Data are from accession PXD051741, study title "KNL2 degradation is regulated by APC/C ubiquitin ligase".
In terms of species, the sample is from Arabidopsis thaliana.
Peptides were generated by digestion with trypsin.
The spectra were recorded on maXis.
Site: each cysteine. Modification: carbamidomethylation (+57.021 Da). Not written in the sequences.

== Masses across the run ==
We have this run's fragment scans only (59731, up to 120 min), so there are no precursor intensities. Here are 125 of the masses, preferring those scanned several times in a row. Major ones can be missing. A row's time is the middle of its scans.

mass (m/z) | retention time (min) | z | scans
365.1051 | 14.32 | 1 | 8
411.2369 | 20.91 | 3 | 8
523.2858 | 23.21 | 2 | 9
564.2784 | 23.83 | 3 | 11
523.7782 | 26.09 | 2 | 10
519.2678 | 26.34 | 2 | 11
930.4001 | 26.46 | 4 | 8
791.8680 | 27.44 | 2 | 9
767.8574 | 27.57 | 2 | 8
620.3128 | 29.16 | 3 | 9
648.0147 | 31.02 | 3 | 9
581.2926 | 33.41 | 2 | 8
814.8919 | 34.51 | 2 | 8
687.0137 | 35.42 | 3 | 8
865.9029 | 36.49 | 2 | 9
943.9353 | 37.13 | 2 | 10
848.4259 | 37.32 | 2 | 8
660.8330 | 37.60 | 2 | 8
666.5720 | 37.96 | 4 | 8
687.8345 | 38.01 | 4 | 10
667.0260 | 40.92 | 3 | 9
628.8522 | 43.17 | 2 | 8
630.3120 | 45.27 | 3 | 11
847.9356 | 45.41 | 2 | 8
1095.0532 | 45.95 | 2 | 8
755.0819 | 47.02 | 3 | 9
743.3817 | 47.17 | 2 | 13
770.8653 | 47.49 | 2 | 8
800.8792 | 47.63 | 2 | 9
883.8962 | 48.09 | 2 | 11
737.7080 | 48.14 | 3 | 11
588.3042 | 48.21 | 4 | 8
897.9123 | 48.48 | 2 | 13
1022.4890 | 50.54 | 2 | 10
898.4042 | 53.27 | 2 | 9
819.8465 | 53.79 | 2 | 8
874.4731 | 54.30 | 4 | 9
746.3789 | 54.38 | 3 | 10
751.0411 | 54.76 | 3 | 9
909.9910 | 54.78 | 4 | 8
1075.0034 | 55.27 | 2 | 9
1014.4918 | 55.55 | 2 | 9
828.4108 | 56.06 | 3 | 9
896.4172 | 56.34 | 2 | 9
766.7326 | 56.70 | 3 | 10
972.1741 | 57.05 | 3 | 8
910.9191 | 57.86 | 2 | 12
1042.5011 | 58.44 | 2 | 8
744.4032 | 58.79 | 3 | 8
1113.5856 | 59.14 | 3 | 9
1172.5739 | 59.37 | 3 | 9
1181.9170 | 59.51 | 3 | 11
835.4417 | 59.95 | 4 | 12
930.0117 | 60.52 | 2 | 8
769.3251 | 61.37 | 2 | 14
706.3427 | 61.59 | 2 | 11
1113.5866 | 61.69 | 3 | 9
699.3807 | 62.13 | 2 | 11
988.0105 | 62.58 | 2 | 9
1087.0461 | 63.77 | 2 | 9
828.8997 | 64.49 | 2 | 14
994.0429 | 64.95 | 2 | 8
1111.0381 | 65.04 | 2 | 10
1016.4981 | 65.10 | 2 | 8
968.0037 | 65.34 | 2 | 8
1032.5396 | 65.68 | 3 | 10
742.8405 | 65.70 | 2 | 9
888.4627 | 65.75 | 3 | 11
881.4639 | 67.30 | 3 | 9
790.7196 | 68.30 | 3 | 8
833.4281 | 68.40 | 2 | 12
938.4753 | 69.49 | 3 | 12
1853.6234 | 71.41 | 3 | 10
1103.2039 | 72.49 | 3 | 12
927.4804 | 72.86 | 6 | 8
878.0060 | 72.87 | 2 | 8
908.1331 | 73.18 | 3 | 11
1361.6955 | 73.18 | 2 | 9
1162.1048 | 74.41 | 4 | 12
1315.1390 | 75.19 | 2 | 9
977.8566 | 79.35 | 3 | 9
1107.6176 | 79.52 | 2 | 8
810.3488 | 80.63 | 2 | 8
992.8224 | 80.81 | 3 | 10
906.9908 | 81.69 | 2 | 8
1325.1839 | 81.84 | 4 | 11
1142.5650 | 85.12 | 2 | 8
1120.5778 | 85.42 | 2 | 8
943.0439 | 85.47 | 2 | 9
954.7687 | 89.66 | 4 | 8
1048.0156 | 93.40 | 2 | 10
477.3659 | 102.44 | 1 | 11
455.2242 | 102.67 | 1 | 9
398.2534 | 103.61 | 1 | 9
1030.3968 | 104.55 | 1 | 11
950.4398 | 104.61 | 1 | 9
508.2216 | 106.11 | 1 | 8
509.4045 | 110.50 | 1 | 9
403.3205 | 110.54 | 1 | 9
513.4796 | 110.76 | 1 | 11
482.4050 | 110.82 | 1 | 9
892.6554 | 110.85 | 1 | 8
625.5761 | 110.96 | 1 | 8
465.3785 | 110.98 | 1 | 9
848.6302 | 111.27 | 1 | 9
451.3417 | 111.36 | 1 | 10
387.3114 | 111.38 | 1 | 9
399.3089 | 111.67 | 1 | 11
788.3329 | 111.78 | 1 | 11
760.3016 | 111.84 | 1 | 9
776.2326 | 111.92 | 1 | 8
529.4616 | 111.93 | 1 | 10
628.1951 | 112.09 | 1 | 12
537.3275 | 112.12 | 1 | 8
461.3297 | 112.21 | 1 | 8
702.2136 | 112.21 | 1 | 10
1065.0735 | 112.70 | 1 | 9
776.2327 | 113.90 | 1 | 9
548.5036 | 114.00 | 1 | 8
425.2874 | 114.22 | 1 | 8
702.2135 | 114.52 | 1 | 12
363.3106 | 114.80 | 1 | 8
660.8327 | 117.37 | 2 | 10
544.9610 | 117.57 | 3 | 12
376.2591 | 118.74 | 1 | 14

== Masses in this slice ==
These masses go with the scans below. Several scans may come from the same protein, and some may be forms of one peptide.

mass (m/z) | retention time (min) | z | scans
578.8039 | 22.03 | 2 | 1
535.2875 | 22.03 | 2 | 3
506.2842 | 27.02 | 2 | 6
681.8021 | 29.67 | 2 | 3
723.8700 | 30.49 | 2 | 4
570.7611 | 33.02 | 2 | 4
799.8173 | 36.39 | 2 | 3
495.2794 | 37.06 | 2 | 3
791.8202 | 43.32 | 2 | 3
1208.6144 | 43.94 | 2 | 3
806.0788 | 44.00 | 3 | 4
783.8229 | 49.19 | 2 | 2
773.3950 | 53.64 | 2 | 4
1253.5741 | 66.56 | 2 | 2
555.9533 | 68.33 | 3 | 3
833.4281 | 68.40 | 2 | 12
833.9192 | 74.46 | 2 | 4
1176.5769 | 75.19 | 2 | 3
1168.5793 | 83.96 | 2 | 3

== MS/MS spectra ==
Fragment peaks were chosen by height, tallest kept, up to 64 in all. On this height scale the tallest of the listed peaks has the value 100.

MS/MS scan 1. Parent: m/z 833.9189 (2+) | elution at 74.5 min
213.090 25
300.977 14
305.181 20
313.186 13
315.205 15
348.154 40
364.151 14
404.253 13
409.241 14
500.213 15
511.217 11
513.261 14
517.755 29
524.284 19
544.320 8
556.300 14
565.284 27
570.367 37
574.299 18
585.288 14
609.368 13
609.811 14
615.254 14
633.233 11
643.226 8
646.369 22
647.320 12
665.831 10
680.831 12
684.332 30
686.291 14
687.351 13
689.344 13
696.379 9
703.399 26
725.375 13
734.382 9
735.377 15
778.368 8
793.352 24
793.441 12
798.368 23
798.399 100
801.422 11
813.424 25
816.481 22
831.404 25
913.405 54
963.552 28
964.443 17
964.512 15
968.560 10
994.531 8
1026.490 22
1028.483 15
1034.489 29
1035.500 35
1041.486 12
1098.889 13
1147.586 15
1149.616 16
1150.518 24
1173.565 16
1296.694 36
Annotated peaks:
- y3, 305.181
- y4, 404.253
- y6, 646.369
- y7, 703.399
- y8, 816.481
- y9, 963.552
- y11, 1149.616
- y12, 1296.694
- y15²⁺, 798.399
- b9, 964.443
- b11, 1150.518
- b5-H2O, 500.213
- b7-H2O, 686.291
Best candidate: APN(deam)SFGEFLGELVSAK [0.95]
Protein: Eukaryotic translation initiation factor isoform 4G-2 (EIF(ISO)4G2, O82233)

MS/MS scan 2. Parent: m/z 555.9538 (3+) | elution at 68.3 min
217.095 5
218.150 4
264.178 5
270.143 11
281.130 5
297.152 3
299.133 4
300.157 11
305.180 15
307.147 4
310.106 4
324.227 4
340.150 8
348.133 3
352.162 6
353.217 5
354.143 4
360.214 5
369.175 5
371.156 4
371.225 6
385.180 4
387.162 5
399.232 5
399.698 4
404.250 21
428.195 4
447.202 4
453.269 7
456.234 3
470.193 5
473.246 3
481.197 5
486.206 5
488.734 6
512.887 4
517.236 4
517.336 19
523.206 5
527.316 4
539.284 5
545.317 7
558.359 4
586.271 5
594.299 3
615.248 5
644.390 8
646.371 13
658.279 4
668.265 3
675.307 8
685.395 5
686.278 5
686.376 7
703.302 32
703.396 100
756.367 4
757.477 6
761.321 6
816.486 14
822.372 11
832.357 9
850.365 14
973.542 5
Compared with scan 1, this peptide measures about 0.98 Da lighter. Shared peaks include that scan's y3, y4, y6, y7 and y8.
Annotated peaks:
- y2, 218.150
- y3, 305.180
- y4, 404.250
- y5, 517.336
- y6, 646.371
- y7, 703.396
- y8, 816.486
- b5, 517.236
- b7, 703.302
- b8, 850.365
- y7-H2O, 685.395
- y7-NH3, 686.376
- b4-H2O, 352.162
- b7-NH3, 686.278
- b8-H2O, 832.357
- a7, 675.307
- a8, 822.372
- PNS internal, 299.133
- LVSA internal, 371.225
Best candidate: APNSFGEFLGELVSAK [0.99]
Protein: Eukaryotic translation initiation factor isoform 4G-2 (EIF(ISO)4G2, O82233)

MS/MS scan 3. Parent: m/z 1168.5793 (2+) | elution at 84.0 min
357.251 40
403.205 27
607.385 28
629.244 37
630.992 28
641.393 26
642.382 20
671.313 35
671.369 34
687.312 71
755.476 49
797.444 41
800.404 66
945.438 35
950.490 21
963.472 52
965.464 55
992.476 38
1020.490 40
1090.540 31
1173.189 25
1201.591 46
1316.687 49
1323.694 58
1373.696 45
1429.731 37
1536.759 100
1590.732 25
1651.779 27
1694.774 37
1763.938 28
Annotated peaks:
- y3, 357.251
- y6, 642.382
- y7, 755.476
- y12, 1316.687
- y13, 1373.696
- y14, 1536.759
- b7, 687.312
- b8, 800.404
- b9, 963.472
- b10, 1020.490
- b16, 1694.774
- b9-H2O, 945.438
Best candidate: DLGAGCLLYGSMLDDIGIDLPK [0.90]
Protein: Eukaryotic translation initiation factor isoform 4G-2 (EIF(ISO)4G2, O82233)

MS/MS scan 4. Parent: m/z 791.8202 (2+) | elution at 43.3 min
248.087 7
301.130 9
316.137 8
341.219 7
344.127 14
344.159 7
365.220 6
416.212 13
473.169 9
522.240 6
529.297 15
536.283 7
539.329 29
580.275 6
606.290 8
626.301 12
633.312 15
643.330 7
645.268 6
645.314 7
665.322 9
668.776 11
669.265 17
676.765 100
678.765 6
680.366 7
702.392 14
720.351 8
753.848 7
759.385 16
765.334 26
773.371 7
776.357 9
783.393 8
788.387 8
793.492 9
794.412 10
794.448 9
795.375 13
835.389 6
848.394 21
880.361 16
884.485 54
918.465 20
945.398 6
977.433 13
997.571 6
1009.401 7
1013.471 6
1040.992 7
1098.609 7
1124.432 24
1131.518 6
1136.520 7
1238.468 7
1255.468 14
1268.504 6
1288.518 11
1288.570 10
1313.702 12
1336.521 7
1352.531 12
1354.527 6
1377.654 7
Annotated peaks:
- y6, 765.334
- y7, 880.361
- y8, 1009.401
- y9, 1124.432
- y10, 1255.468
- y11, 1352.531
- y11²⁺, 676.765
- y11-CH4SO, 1288.518
- PMD internal, 344.127
- PMDE internal, 473.169
Best candidate: VMPMDEDGWEM(ox)AR [0.99]
Protein: Eukaryotic translation initiation factor isoform 4G-2 (EIF(ISO)4G2, O82233)

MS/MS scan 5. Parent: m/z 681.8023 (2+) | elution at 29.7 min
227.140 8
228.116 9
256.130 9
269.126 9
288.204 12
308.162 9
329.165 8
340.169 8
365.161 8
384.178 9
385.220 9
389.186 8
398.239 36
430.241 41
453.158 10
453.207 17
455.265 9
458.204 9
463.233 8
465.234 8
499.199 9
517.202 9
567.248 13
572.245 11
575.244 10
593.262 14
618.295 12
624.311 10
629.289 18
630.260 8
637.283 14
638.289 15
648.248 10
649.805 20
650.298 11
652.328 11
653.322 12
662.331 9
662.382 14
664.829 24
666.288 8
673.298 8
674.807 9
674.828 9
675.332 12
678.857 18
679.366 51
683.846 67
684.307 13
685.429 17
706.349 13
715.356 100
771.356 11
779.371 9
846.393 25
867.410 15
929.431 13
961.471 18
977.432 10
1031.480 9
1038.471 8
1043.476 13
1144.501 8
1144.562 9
Annotated peaks:
- y4, 430.241
- y6, 618.295
- y7, 715.356
- y8, 846.393
- b3, 256.130
- b6, 517.202
- b7, 648.248
- y9-CH4SO, 929.431
- y11-CH4SO, 1043.476
- b6-CH4SO, 453.207
- b6-H2O, 499.199
- parent-CH4SO²⁺, 649.805
- parent-NH3²⁺, 673.298
Best candidate: PGTGGM(ox)MPGMPGTR [0.75]
Protein: Eukaryotic translation initiation factor isoform 4G-2 (EIF(ISO)4G2, O82233), if the peptide is right

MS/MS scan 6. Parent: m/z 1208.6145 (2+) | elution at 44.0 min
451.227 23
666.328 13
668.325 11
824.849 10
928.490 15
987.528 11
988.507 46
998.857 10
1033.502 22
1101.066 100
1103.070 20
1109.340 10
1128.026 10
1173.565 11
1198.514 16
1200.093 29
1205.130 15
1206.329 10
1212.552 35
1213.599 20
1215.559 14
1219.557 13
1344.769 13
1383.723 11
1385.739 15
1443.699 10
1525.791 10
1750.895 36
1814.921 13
Annotated peaks:
- y9, 988.507
- y11, 1173.565
- y13, 1383.723
- y15, 1525.791
- y17, 1750.895
- y21²⁺, 1101.066
- b6, 666.328
- b10, 1033.502
- parent-NH3²⁺, 1200.093
- QPQP internal, 451.227
Best candidate: SQPQPQPQAAPLANSLNAGELER [0.90]
Protein: Eukaryotic translation initiation factor isoform 4G-2 (EIF(ISO)4G2, O82233)

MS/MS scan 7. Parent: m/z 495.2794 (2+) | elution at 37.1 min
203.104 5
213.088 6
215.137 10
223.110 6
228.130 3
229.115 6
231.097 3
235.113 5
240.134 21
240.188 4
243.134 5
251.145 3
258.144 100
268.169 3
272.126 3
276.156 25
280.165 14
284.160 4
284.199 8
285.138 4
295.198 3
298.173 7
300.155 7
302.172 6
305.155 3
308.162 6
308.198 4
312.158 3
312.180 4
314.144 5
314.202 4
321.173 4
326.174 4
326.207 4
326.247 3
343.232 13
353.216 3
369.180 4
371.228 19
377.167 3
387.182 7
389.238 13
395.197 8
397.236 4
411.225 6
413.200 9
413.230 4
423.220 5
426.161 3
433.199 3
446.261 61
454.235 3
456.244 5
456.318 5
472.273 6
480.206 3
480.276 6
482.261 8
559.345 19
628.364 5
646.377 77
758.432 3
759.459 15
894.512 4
Annotated peaks:
- y2, 276.156
- y3, 389.238
- y4, 446.261
- y5, 559.345
- y6, 646.377
- y7, 759.459
- b2, 231.097
- y2-H2O, 258.144
- y3-H2O, 371.228
- y6-H2O, 628.364
- b2-H2O, 213.088
- b3-H2O, 326.174
- b4-H2O, 413.200
- a2, 203.104
- TI internal, 215.137
- LE internal, 243.134
- TIS-H2O internal, 284.160
- LGL internal, 284.199
- GLE internal, 300.155
- TIS internal, 302.172
Best candidate: ETISLGLEK [0.99]
Protein: Eukaryotic translation initiation factor isoform 4G-2 (EIF(ISO)4G2, O82233)

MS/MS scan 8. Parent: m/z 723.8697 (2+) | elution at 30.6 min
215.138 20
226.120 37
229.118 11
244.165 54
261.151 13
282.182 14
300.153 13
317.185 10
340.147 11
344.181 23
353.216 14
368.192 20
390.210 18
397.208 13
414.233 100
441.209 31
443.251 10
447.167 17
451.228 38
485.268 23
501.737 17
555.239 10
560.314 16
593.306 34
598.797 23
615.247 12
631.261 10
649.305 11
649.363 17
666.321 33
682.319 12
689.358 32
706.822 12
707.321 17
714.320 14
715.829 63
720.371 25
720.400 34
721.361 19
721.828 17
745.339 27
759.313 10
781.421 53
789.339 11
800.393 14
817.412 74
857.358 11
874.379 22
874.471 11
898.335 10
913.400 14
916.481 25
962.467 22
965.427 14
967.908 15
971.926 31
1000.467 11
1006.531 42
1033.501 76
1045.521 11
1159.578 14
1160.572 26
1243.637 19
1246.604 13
Against scan 6, this peptide measures about 969.49 Da lighter. Recurring here: scan 6's b6 and b10. Shifted by that mass: that scan's y13 to 414.233 (y4 here), y17 to 781.421 (y8 here).
Annotated peaks:
- y3, 317.185
- y4, 414.233
- y5, 485.268
- y8, 781.421
- y10, 1006.531
- b4, 441.209
- b6, 666.321
- b9, 962.467
- b10, 1033.501
- b12, 1243.637
- y3-NH3, 300.153
- y4-NH3, 397.208
- b6-NH3, 649.305
- APL internal, 282.182
- AAPL internal, 353.216
- PQAA internal, 368.192
- QPQP internal, 451.228
- PQPQAA internal, 593.306
Best candidate: SQPQPQPQAAPLAN [0.90]
Protein: Eukaryotic translation initiation factor isoform 4G-2 (EIF(ISO)4G2, O82233)

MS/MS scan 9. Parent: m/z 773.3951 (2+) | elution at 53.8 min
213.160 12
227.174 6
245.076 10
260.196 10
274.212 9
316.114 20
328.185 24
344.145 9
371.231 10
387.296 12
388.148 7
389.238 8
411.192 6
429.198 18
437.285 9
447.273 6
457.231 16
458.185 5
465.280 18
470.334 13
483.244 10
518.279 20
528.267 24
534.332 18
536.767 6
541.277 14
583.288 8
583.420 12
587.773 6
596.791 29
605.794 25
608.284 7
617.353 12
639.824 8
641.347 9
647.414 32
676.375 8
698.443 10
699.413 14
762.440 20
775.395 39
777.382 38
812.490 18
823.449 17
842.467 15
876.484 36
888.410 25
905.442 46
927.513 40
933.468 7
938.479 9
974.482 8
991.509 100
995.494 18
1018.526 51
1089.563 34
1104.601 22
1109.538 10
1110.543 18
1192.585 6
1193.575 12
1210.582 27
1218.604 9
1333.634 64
Annotated peaks:
- y2, 260.196
- y3, 389.238
- y4, 518.279
- y5, 617.353
- y6, 777.382
- y7, 905.442
- y8, 1018.526
- y9, 1089.563
- y10, 1218.604
- y11, 1333.634
- b2, 213.160
- b3, 328.185
- b4, 457.231
- b5, 528.267
- b6, 641.347
- y3-H2O, 371.231
- y7-NH3, 888.410
- y9-NH3²⁺, 536.767
- DEA internal, 316.114
- VDE internal, 344.145
- DEAL internal, 429.198
Best candidate: LVDEALQCVEELK [0.99]
Protein: Eukaryotic translation initiation factor isoform 4G-2 (EIF(ISO)4G2, O82233)

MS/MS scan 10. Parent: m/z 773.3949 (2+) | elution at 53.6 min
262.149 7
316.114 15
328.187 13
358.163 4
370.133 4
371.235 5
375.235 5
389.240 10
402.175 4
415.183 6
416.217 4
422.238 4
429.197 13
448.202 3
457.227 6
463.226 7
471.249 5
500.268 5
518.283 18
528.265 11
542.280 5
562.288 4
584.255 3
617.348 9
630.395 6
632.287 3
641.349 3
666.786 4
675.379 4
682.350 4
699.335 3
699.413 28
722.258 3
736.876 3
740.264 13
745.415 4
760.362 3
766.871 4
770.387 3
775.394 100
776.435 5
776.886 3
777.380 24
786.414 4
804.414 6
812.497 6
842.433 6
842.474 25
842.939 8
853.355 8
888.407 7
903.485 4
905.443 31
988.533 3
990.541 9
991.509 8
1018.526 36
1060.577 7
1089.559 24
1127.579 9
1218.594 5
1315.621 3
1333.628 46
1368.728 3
Same precursor as scan 9 and at about the same time. Shared peaks include that scan's y4, y5, y6, y7, y8, y9, y10 and y11.
Annotated peaks:
- y3, 389.240
- y4, 518.283
- y5, 617.348
- y6, 777.380
- y7, 905.443
- y8, 1018.526
- y9, 1089.559
- y10, 1218.594
- y11, 1333.628
- b3, 328.187
- b4, 457.227
- b5, 528.265
- b6, 641.349
- y3-H2O, 371.235
- y4-H2O, 500.268
- y6-NH3, 760.362
- y7-NH3, 888.407
- y11-H2O, 1315.621
- DEA internal, 316.114
- VEE internal, 358.163
- VDEA internal, 415.183
- DEAL internal, 429.197
Best candidate: LVDEALQCVEELK [0.99]
Protein: Eukaryotic translation initiation factor isoform 4G-2 (EIF(ISO)4G2, O82233)
Looks chimeric with: EVSHMCPFNSAAFPDSLAIAR [z=3] - y6 630.395, y7 745.415, y8 842.474, y10 1060.577

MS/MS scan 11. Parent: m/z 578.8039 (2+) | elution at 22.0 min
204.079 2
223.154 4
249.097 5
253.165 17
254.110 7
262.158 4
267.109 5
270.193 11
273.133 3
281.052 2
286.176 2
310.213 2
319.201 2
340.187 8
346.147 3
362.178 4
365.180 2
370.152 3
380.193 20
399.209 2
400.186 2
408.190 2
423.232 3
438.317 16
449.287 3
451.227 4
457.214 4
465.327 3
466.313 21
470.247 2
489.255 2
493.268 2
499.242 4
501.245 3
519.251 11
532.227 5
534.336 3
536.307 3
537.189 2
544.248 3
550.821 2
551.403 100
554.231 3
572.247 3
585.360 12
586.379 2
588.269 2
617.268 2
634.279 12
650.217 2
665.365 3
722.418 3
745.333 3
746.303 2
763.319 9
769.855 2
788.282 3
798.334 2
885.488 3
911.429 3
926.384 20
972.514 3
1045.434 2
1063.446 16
Annotated peaks:
- y5, 585.360
- y6, 722.418
- y7, 885.488
- y8, 972.514
- b5, 572.247
- b7, 798.334
- b8, 911.429
- b3-H2O, 254.110
- b5-H2O, 554.231
- a5, 544.248
Best candidate: SPSYHPELVK [0.90]
Protein: Eukaryotic translation initiation factor isoform 4G-2 (EIF(ISO)4G2, O82233)

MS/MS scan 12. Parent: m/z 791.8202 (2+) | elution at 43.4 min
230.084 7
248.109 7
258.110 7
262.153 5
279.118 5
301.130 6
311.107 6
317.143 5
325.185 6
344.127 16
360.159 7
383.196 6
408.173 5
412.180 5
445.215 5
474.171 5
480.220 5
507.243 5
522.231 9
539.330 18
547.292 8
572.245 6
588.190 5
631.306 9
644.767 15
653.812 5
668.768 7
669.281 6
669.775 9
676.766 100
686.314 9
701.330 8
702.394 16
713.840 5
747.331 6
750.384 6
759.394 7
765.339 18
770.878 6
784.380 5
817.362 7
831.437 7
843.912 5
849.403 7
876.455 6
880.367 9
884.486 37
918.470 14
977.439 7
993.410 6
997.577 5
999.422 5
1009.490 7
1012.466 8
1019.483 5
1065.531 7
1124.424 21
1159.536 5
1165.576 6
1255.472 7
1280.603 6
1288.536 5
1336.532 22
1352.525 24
The same precursor as scan 4 and at about the same time. Shared peaks include scan 4's y6, y7, y9, y10, y11 and y11²⁺.
Annotated peaks:
- y4, 522.231
- y6, 765.339
- y7, 880.367
- y9, 1124.424
- y10, 1255.472
- y11, 1352.525
- y11²⁺, 676.766
- y6-H2O, 747.331
- y11-CH4SO²⁺, 644.767
- PMD internal, 344.127
Best candidate: VMPMDEDGWEM(ox)AR [0.99]
Protein: Eukaryotic translation initiation factor isoform 4G-2 (EIF(ISO)4G2, O82233)

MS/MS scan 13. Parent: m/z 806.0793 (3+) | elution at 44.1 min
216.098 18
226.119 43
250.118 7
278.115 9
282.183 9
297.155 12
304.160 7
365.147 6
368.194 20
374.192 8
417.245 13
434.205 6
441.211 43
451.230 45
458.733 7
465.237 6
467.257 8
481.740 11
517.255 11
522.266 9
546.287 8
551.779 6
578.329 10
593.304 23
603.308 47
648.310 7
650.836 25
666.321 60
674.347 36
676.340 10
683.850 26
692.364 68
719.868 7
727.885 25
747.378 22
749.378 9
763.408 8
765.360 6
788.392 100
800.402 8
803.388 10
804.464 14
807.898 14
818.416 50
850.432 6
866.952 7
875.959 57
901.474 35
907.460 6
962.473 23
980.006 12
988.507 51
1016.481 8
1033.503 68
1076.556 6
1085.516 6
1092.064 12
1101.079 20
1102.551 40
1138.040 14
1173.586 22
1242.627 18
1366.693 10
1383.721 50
Same neutral mass as scan 6, at another charge and at about the same time. Recurring here: that scan's b6, b10, y9, y11, y13 and y21²⁺.
Annotated peaks:
- y2, 304.160
- y3, 417.245
- y4, 546.287
- y5, 603.308
- y6, 674.347
- y7, 788.392
- y8, 901.474
- y9, 988.507
- y10, 1102.551
- y10²⁺, 551.779
- y11, 1173.586
- y13, 1383.721
- y13²⁺, 692.364
- y14²⁺, 727.885
- y15²⁺, 763.408
- y17²⁺, 875.959
- y21²⁺, 1101.079
- b2, 216.098
- b4, 441.211
- b6, 666.321
- b9, 962.473
- b10, 1033.503
- y10-NH3, 1085.516
- y13-NH3, 1366.693
- y13-NH3²⁺, 683.850
- y17-H2O²⁺, 866.952
- y19-NH3²⁺, 980.006
- y21-H2O²⁺, 1092.064
- b6-H2O, 648.310
- b10-NH3, 1016.481
- parent-NH3³⁺, 800.402
- QP internal, 226.119
- APL internal, 282.183
- PQA internal, 297.155
- PQAA internal, 368.194
- QPQP internal, 451.230
- PQPQA internal, 522.266
- PQAAPL internal, 578.329
- PQPQAA internal, 593.304
- PQPQPQ internal, 676.340
Best candidate: SQPQPQPQAAPLANSLNAGELER [0.99]
Protein: Eukaryotic translation initiation factor isoform 4G-2 (EIF(ISO)4G2, O82233)

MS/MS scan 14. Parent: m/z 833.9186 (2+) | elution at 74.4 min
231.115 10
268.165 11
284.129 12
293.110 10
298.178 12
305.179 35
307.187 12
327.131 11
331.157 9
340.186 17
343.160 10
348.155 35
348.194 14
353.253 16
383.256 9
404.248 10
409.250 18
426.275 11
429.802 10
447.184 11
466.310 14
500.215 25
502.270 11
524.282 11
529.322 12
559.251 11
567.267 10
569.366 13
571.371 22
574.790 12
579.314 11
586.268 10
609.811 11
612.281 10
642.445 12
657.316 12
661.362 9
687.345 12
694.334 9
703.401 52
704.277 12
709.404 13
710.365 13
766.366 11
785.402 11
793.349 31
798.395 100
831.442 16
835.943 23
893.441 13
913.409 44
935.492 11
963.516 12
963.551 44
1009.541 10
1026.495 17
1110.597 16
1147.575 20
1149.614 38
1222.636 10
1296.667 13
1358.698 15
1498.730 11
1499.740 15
The same precursor as scan 1 and at about the same time. Recurring here: scan 1's y3, y4, y7, y9, y11, y12 and y15²⁺.
Annotated peaks:
- y3, 305.179
- y4, 404.248
- y7, 703.401
- y9, 963.551
- y11, 1149.614
- y12, 1296.667
- y14, 1498.730
- y15²⁺, 798.395
- b3, 284.129
- b7, 704.277
- b5-H2O, 500.215
- PN(deam)SF internal, 447.184
- y14 iso1, 1499.740
Best candidate: APN(deam)SFGEFLGELVSAK [0.98]
Protein: Eukaryotic translation initiation factor isoform 4G-2 (EIF(ISO)4G2, O82233)

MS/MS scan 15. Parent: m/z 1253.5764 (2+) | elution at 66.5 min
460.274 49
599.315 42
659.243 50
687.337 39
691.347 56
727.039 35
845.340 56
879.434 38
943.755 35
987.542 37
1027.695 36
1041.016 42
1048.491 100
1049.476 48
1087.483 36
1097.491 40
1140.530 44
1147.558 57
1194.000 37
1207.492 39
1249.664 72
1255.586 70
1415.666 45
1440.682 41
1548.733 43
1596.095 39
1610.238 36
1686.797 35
Annotated peaks:
- y4, 460.274
- y6, 691.347
- y9, 1048.491
- y10, 1147.558
- b6, 659.243
- b8, 845.340
- y13-H2O, 1415.666
Best candidate: ECPSGQSVLDSQAVEVEACQSLL [0.90]
Protein: Eukaryotic translation initiation factor isoform 4G-2 (EIF(ISO)4G2, O82233)

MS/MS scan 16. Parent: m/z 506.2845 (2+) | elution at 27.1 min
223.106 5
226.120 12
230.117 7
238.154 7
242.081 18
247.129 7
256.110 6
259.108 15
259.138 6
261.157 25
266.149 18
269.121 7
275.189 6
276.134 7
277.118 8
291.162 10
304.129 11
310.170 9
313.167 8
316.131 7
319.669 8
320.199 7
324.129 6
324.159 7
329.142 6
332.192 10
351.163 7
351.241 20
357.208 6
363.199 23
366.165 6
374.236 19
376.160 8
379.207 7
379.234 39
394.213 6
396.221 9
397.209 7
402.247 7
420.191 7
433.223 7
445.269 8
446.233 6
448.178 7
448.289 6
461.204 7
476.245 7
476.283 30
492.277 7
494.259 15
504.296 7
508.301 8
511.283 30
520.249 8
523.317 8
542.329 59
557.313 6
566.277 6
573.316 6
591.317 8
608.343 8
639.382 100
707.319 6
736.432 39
Annotated peaks:
- y2, 261.157
- y3, 374.236
- y4, 445.269
- y5, 542.329
- y6, 639.382
- y6²⁺, 320.199
- y7, 736.432
- b2, 276.134
- y3-NH3, 357.208
- b2-NH3, 259.108
- PPA internal, 266.149
- PPPA internal, 363.199
- PPAI internal, 379.234
- PAIN internal, 396.221
- PPPAI internal, 476.283
Best candidate: FQPPPAINK [0.99]
Protein: Eukaryotic translation initiation factor isoform 4G-2 (EIF(ISO)4G2, O82233)

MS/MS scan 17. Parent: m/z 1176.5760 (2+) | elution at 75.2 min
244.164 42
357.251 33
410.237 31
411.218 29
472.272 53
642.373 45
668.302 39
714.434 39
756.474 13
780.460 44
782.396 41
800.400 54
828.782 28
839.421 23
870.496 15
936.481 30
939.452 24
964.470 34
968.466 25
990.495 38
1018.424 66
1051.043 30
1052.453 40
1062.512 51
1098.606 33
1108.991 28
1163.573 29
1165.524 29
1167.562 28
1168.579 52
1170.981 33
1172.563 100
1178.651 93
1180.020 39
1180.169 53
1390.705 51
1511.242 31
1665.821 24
Compared with scan 3, this peptide measures about 15.99 Da heavier. Shared peaks include that scan's b8, y3 and y6.
Annotated peaks:
- y2, 244.164
- y3, 357.251
- y4, 472.272
- y6, 642.373
- y8, 870.496
- y10, 1098.606
- y15, 1665.821
- y20²⁺, 1062.512
- b8, 800.400
- b8-H2O, 782.396
- parent-H2O²⁺, 1167.562
Best candidate: DLGAGCLLYGSM(ox)LDDIGIDLPK [0.90]
Protein: Eukaryotic translation initiation factor isoform 4G-2 (EIF(ISO)4G2, O82233)

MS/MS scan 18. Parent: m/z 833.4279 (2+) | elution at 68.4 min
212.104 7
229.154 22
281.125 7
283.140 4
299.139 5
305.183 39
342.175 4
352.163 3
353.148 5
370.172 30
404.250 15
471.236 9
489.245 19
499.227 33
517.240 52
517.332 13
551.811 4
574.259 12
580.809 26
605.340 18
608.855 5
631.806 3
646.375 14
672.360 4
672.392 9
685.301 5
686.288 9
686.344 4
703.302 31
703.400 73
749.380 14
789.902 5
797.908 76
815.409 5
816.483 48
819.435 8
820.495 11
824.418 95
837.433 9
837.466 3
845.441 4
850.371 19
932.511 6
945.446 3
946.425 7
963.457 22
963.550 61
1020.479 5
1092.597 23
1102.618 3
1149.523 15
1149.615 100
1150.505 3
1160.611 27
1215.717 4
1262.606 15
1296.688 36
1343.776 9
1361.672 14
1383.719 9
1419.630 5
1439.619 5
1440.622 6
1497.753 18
The same neutral mass as scan 2, at another charge and at about the same time. Recurring here: that scan's b7, b8, y3, y4, y5, y6, y7 and y8.
Annotated peaks:
- y3, 305.183
- y4, 404.250
- y5, 517.332
- y6, 646.375
- y7, 703.400
- y8, 816.483
- y9, 963.550
- y10, 1092.597
- y11, 1149.615
- y12, 1296.688
- y13, 1383.719
- y14, 1497.753
- y14²⁺, 749.380
- y15²⁺, 797.908
- b3, 283.140
- b4, 370.172
- b5, 517.240
- b6, 574.259
- b7, 703.302
- b8, 850.371
- b9, 963.457
- b10, 1020.479
- b11, 1149.523
- b12, 1262.606
- b13, 1361.672
- b4-H2O, 352.163
- b4-NH3, 353.148
- b5-H2O, 499.227
- b7-H2O, 685.301
- b7-NH3, 686.288
- b9-H2O, 945.446
- b9-NH3, 946.425
- a4, 342.175
- a5, 489.245
- parent-H2O²⁺, 824.418
- PN internal, 212.104
Best candidate: APNSFGEFLGELVSAK [0.99]
Protein: Eukaryotic translation initiation factor isoform 4G-2 (EIF(ISO)4G2, O82233)

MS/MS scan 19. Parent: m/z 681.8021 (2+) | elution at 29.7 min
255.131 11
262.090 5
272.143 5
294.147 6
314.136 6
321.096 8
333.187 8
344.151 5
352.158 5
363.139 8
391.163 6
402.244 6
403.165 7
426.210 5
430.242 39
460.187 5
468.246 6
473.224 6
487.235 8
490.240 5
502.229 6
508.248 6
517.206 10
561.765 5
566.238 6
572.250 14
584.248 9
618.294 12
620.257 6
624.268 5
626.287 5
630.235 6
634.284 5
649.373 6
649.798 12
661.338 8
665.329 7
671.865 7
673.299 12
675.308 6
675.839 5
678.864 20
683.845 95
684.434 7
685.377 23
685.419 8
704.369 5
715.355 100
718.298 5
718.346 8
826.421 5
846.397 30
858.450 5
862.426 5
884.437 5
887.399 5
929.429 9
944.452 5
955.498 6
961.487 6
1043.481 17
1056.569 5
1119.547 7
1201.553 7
Annotated peaks:
- y3, 333.187
- y4, 430.242
- y6, 618.294
- y7, 715.355
- y8, 846.397
- b6, 517.206
- y9-CH4SO, 929.429
- y11-CH4SO, 1043.481
- y13-H2O²⁺, 624.268
- b5-H2O, 352.158
- b7-CH4SO, 584.248
- b7-H2O, 630.235
- parent-CH4SO²⁺, 649.798
Best candidate: PGTGGM(ox)MPGMPGTR [0.85]
Protein: Eukaryotic translation initiation factor isoform 4G-2 (EIF(ISO)4G2, O82233)

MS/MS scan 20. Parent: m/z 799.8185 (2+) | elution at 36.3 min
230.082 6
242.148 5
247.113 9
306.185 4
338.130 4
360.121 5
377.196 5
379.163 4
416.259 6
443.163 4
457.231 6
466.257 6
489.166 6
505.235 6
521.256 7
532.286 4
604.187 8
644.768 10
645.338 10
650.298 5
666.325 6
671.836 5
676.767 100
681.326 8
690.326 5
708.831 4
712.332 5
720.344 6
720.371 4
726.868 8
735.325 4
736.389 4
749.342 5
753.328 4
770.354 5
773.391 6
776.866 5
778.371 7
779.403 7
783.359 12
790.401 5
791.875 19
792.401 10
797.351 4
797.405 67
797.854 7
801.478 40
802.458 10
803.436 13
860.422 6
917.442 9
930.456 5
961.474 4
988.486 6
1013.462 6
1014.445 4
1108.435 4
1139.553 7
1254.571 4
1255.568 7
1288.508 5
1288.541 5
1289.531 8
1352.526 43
Annotated peaks:
- y3, 377.196
- y6, 749.342
- y9, 1108.435
- y11, 1352.526
- y11²⁺, 676.767
- b2, 247.113
- y11-CH4SO²⁺, 644.768
- PM(ox)D internal, 360.121
- PM(ox)DE internal, 489.166
Best candidate: VM(ox)PM(ox)DEDGWEMAR [0.90]
Protein: Eukaryotic translation initiation factor isoform 4G-2 (EIF(ISO)4G2, O82233)

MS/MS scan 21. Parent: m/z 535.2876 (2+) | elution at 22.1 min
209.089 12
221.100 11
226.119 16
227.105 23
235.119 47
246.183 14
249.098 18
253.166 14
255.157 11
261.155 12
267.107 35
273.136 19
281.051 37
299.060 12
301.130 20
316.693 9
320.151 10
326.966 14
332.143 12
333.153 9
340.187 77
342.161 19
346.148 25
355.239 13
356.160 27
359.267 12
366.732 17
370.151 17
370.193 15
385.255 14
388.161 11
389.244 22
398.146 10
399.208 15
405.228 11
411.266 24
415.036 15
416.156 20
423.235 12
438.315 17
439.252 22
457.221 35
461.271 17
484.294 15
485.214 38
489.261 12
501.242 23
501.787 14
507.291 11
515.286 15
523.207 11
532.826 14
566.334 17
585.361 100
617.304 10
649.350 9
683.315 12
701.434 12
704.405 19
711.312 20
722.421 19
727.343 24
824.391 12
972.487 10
Against scan 11, the neutral mass is about 87.03 Da lighter. Shared peaks include that scan's y5 and y6. Moved by the same mass: scan 11's b5 to 485.214 (b4 here), b7 to 711.312 (b6 here), b8 to 824.391 (b7 here).
Annotated peaks:
- y2, 246.183
- y3, 359.267
- y5, 585.361
- y6, 722.421
- b4, 485.214
- b6, 711.312
- b6²⁺, 356.160
- b7, 824.391
- y6-H2O, 704.405
- a4, 457.221
- a6, 683.315
- PEL internal, 340.187
- SYH-H2O internal, 370.151
- SYH internal, 388.161
Best candidate: PSYHPELVK [0.90]
Protein: Eukaryotic translation initiation factor isoform 4G-2 (EIF(ISO)4G2, O82233)

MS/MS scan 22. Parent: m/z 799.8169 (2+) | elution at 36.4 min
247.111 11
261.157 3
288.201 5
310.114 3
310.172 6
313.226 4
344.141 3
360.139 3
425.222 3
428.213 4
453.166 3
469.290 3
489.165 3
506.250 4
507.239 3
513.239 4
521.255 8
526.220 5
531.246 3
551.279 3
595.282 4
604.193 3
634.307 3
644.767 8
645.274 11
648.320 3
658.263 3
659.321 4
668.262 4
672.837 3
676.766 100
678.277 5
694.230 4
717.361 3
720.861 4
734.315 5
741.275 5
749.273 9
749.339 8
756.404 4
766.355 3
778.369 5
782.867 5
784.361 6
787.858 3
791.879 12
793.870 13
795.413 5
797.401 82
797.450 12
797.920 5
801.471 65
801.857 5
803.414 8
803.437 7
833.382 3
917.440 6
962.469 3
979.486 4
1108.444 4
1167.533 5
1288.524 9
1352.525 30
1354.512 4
The same precursor as scan 20 and at about the same time. Shared peaks include scan 20's b2, y6, y9, y11 and y11²⁺.
Annotated peaks:
- y6, 749.339
- y9, 1108.444
- y11, 1352.525
- y11²⁺, 676.766
- b2, 247.111
- y11-CH4SO, 1288.524
- y11-CH4SO²⁺, 644.767
- y12-H2O²⁺, 741.275
- PM(ox)DE internal, 489.165
- PM(ox)DED internal, 604.193
- y11-CH4SO²⁺ iso1, 645.274
Best candidate: VM(ox)PM(ox)DEDGWEMAR [0.90]
Protein: Eukaryotic translation initiation factor isoform 4G-2 (EIF(ISO)4G2, O82233)

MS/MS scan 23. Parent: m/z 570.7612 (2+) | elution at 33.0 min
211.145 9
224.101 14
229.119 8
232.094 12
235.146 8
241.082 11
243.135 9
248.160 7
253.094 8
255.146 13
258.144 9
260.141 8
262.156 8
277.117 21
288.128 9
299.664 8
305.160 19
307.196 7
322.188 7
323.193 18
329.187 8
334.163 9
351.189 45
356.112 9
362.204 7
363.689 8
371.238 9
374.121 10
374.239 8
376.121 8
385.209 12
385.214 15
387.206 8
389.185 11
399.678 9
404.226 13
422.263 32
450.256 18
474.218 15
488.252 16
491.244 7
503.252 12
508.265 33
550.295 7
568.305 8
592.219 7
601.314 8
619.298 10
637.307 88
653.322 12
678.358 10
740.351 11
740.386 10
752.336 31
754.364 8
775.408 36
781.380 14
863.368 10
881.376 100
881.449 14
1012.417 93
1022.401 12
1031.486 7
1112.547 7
Annotated peaks:
- y2, 322.188
- y3, 508.265
- y4, 637.307
- y5, 752.336
- y6, 881.376
- y7, 1012.417
- b2, 260.141
- b3, 389.185
- y2-NH3, 305.160
- y3-NH3, 491.244
- y4-H2O, 619.298
- y6-H2O, 863.368
- EDE internal, 374.121
Best candidate: KMEDEWFR [0.99]
Protein: Eukaryotic translation initiation factor isoform 4G-2 (EIF(ISO)4G2, O82233)

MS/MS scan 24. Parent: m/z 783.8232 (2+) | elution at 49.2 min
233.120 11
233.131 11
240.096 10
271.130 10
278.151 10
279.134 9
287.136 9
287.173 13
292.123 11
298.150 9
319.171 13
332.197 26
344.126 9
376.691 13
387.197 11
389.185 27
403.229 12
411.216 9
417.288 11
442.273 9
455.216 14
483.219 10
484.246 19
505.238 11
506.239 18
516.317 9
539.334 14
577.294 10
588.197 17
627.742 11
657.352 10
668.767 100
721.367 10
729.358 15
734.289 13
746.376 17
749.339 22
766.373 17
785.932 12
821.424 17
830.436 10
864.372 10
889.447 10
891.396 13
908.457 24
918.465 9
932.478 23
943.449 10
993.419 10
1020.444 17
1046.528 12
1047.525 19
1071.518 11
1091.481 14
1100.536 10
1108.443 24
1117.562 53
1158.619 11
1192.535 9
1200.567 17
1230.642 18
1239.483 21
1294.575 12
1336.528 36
Relative to scan 4, the neutral mass is about 15.99 Da lighter. Moved by the same mass: that scan's y6 to 749.339, y7 to 864.372, y8 to 993.419, y9 to 1108.443, y10 to 1239.483.
Annotated peaks:
- y4, 506.239
- y6, 749.339
- y7, 864.372
- y8, 993.419
- y9, 1108.443
- y10, 1239.483
- y11, 1336.528
- y11²⁺, 668.767
- y12²⁺, 734.289
- PMD internal, 344.126
- PMDED internal, 588.197
Best candidate: VMPMDEDGWEMAR [0.99]
Protein: Eukaryotic translation initiation factor isoform 4G-2 (EIF(ISO)4G2, O82233)

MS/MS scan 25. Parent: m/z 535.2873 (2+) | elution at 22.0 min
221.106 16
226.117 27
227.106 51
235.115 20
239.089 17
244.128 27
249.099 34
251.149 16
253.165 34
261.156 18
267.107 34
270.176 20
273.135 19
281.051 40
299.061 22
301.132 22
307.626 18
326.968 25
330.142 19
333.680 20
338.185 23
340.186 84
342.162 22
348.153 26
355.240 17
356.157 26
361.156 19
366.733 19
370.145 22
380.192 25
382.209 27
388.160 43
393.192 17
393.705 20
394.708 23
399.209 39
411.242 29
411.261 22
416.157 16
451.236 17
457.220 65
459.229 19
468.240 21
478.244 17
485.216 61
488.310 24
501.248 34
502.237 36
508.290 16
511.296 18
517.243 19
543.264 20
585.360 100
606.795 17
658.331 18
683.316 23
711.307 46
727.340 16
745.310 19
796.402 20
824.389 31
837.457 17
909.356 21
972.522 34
Same precursor as scan 21 and at about the same time. The peaks in common include that scan's b4, b6, b6²⁺, b7 and y5.
Annotated peaks:
- y4, 488.310
- y5, 585.360
- y8, 972.522
- b3, 348.153
- b4, 485.216
- b6, 711.307
- b6²⁺, 356.157
- b7, 824.389
- y8-NH3²⁺, 478.244
- b3-H2O, 330.142
- a4, 457.220
- a6, 683.316
- a7, 796.402
- PEL internal, 340.186
- SYH internal, 388.160
Best candidate: PSYHPELVK [0.98]
Protein: Eukaryotic translation initiation factor isoform 4G-2 (EIF(ISO)4G2, O82233)

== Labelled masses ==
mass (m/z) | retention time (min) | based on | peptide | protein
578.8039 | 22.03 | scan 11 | SPSYHPELVK | EIF(ISO)4G2
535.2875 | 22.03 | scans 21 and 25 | PSYHPELVK | EIF(ISO)4G2
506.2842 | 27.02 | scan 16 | FQPPPAINK | EIF(ISO)4G2
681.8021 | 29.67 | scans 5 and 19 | PGTGGM(ox)MPGMPGTR | EIF(ISO)4G2
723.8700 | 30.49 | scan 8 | SQPQPQPQAAPLAN | EIF(ISO)4G2
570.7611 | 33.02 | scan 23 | KMEDEWFR | EIF(ISO)4G2
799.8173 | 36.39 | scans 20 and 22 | VM(ox)PM(ox)DEDGWEMAR | EIF(ISO)4G2
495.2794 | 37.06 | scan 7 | ETISLGLEK | EIF(ISO)4G2
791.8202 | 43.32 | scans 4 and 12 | VMPMDEDGWEM(ox)AR | EIF(ISO)4G2
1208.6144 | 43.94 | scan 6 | SQPQPQPQAAPLANSLNAGELER | EIF(ISO)4G2
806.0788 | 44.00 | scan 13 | SQPQPQPQAAPLANSLNAGELER | EIF(ISO)4G2
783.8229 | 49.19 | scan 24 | VMPMDEDGWEMAR | EIF(ISO)4G2
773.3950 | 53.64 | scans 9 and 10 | LVDEALQCVEELK | EIF(ISO)4G2
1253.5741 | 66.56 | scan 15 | ECPSGQSVLDSQAVEVEACQSLL | EIF(ISO)4G2
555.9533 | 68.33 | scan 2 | APNSFGEFLGELVSAK | EIF(ISO)4G2
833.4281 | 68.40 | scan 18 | APNSFGEFLGELVSAK | EIF(ISO)4G2
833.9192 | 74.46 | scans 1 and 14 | APN(deam)SFGEFLGELVSAK | EIF(ISO)4G2
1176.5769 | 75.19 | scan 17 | DLGAGCLLYGSM(ox)LDDIGIDLPK | EIF(ISO)4G2
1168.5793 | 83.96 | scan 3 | DLGAGCLLYGSMLDDIGIDLPK | EIF(ISO)4G2

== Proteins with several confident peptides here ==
- Scans 1, 2, 3, 4, 6, 7, 8, 9, 10, 11, 12, 13, 14, 15, 16, 17, 18, 19, 20, 21, 22, 23, 24 and 25: 13 peptides of Eukaryotic translation initiation factor isoform 4G-2 (EIF(ISO)4G2, O82233). These scans cover residues 460-486, 503-511, 563-585, 599-630, 655-692, 705-712 and 725-747 of its 747 residues. Scan 5 may belong here too.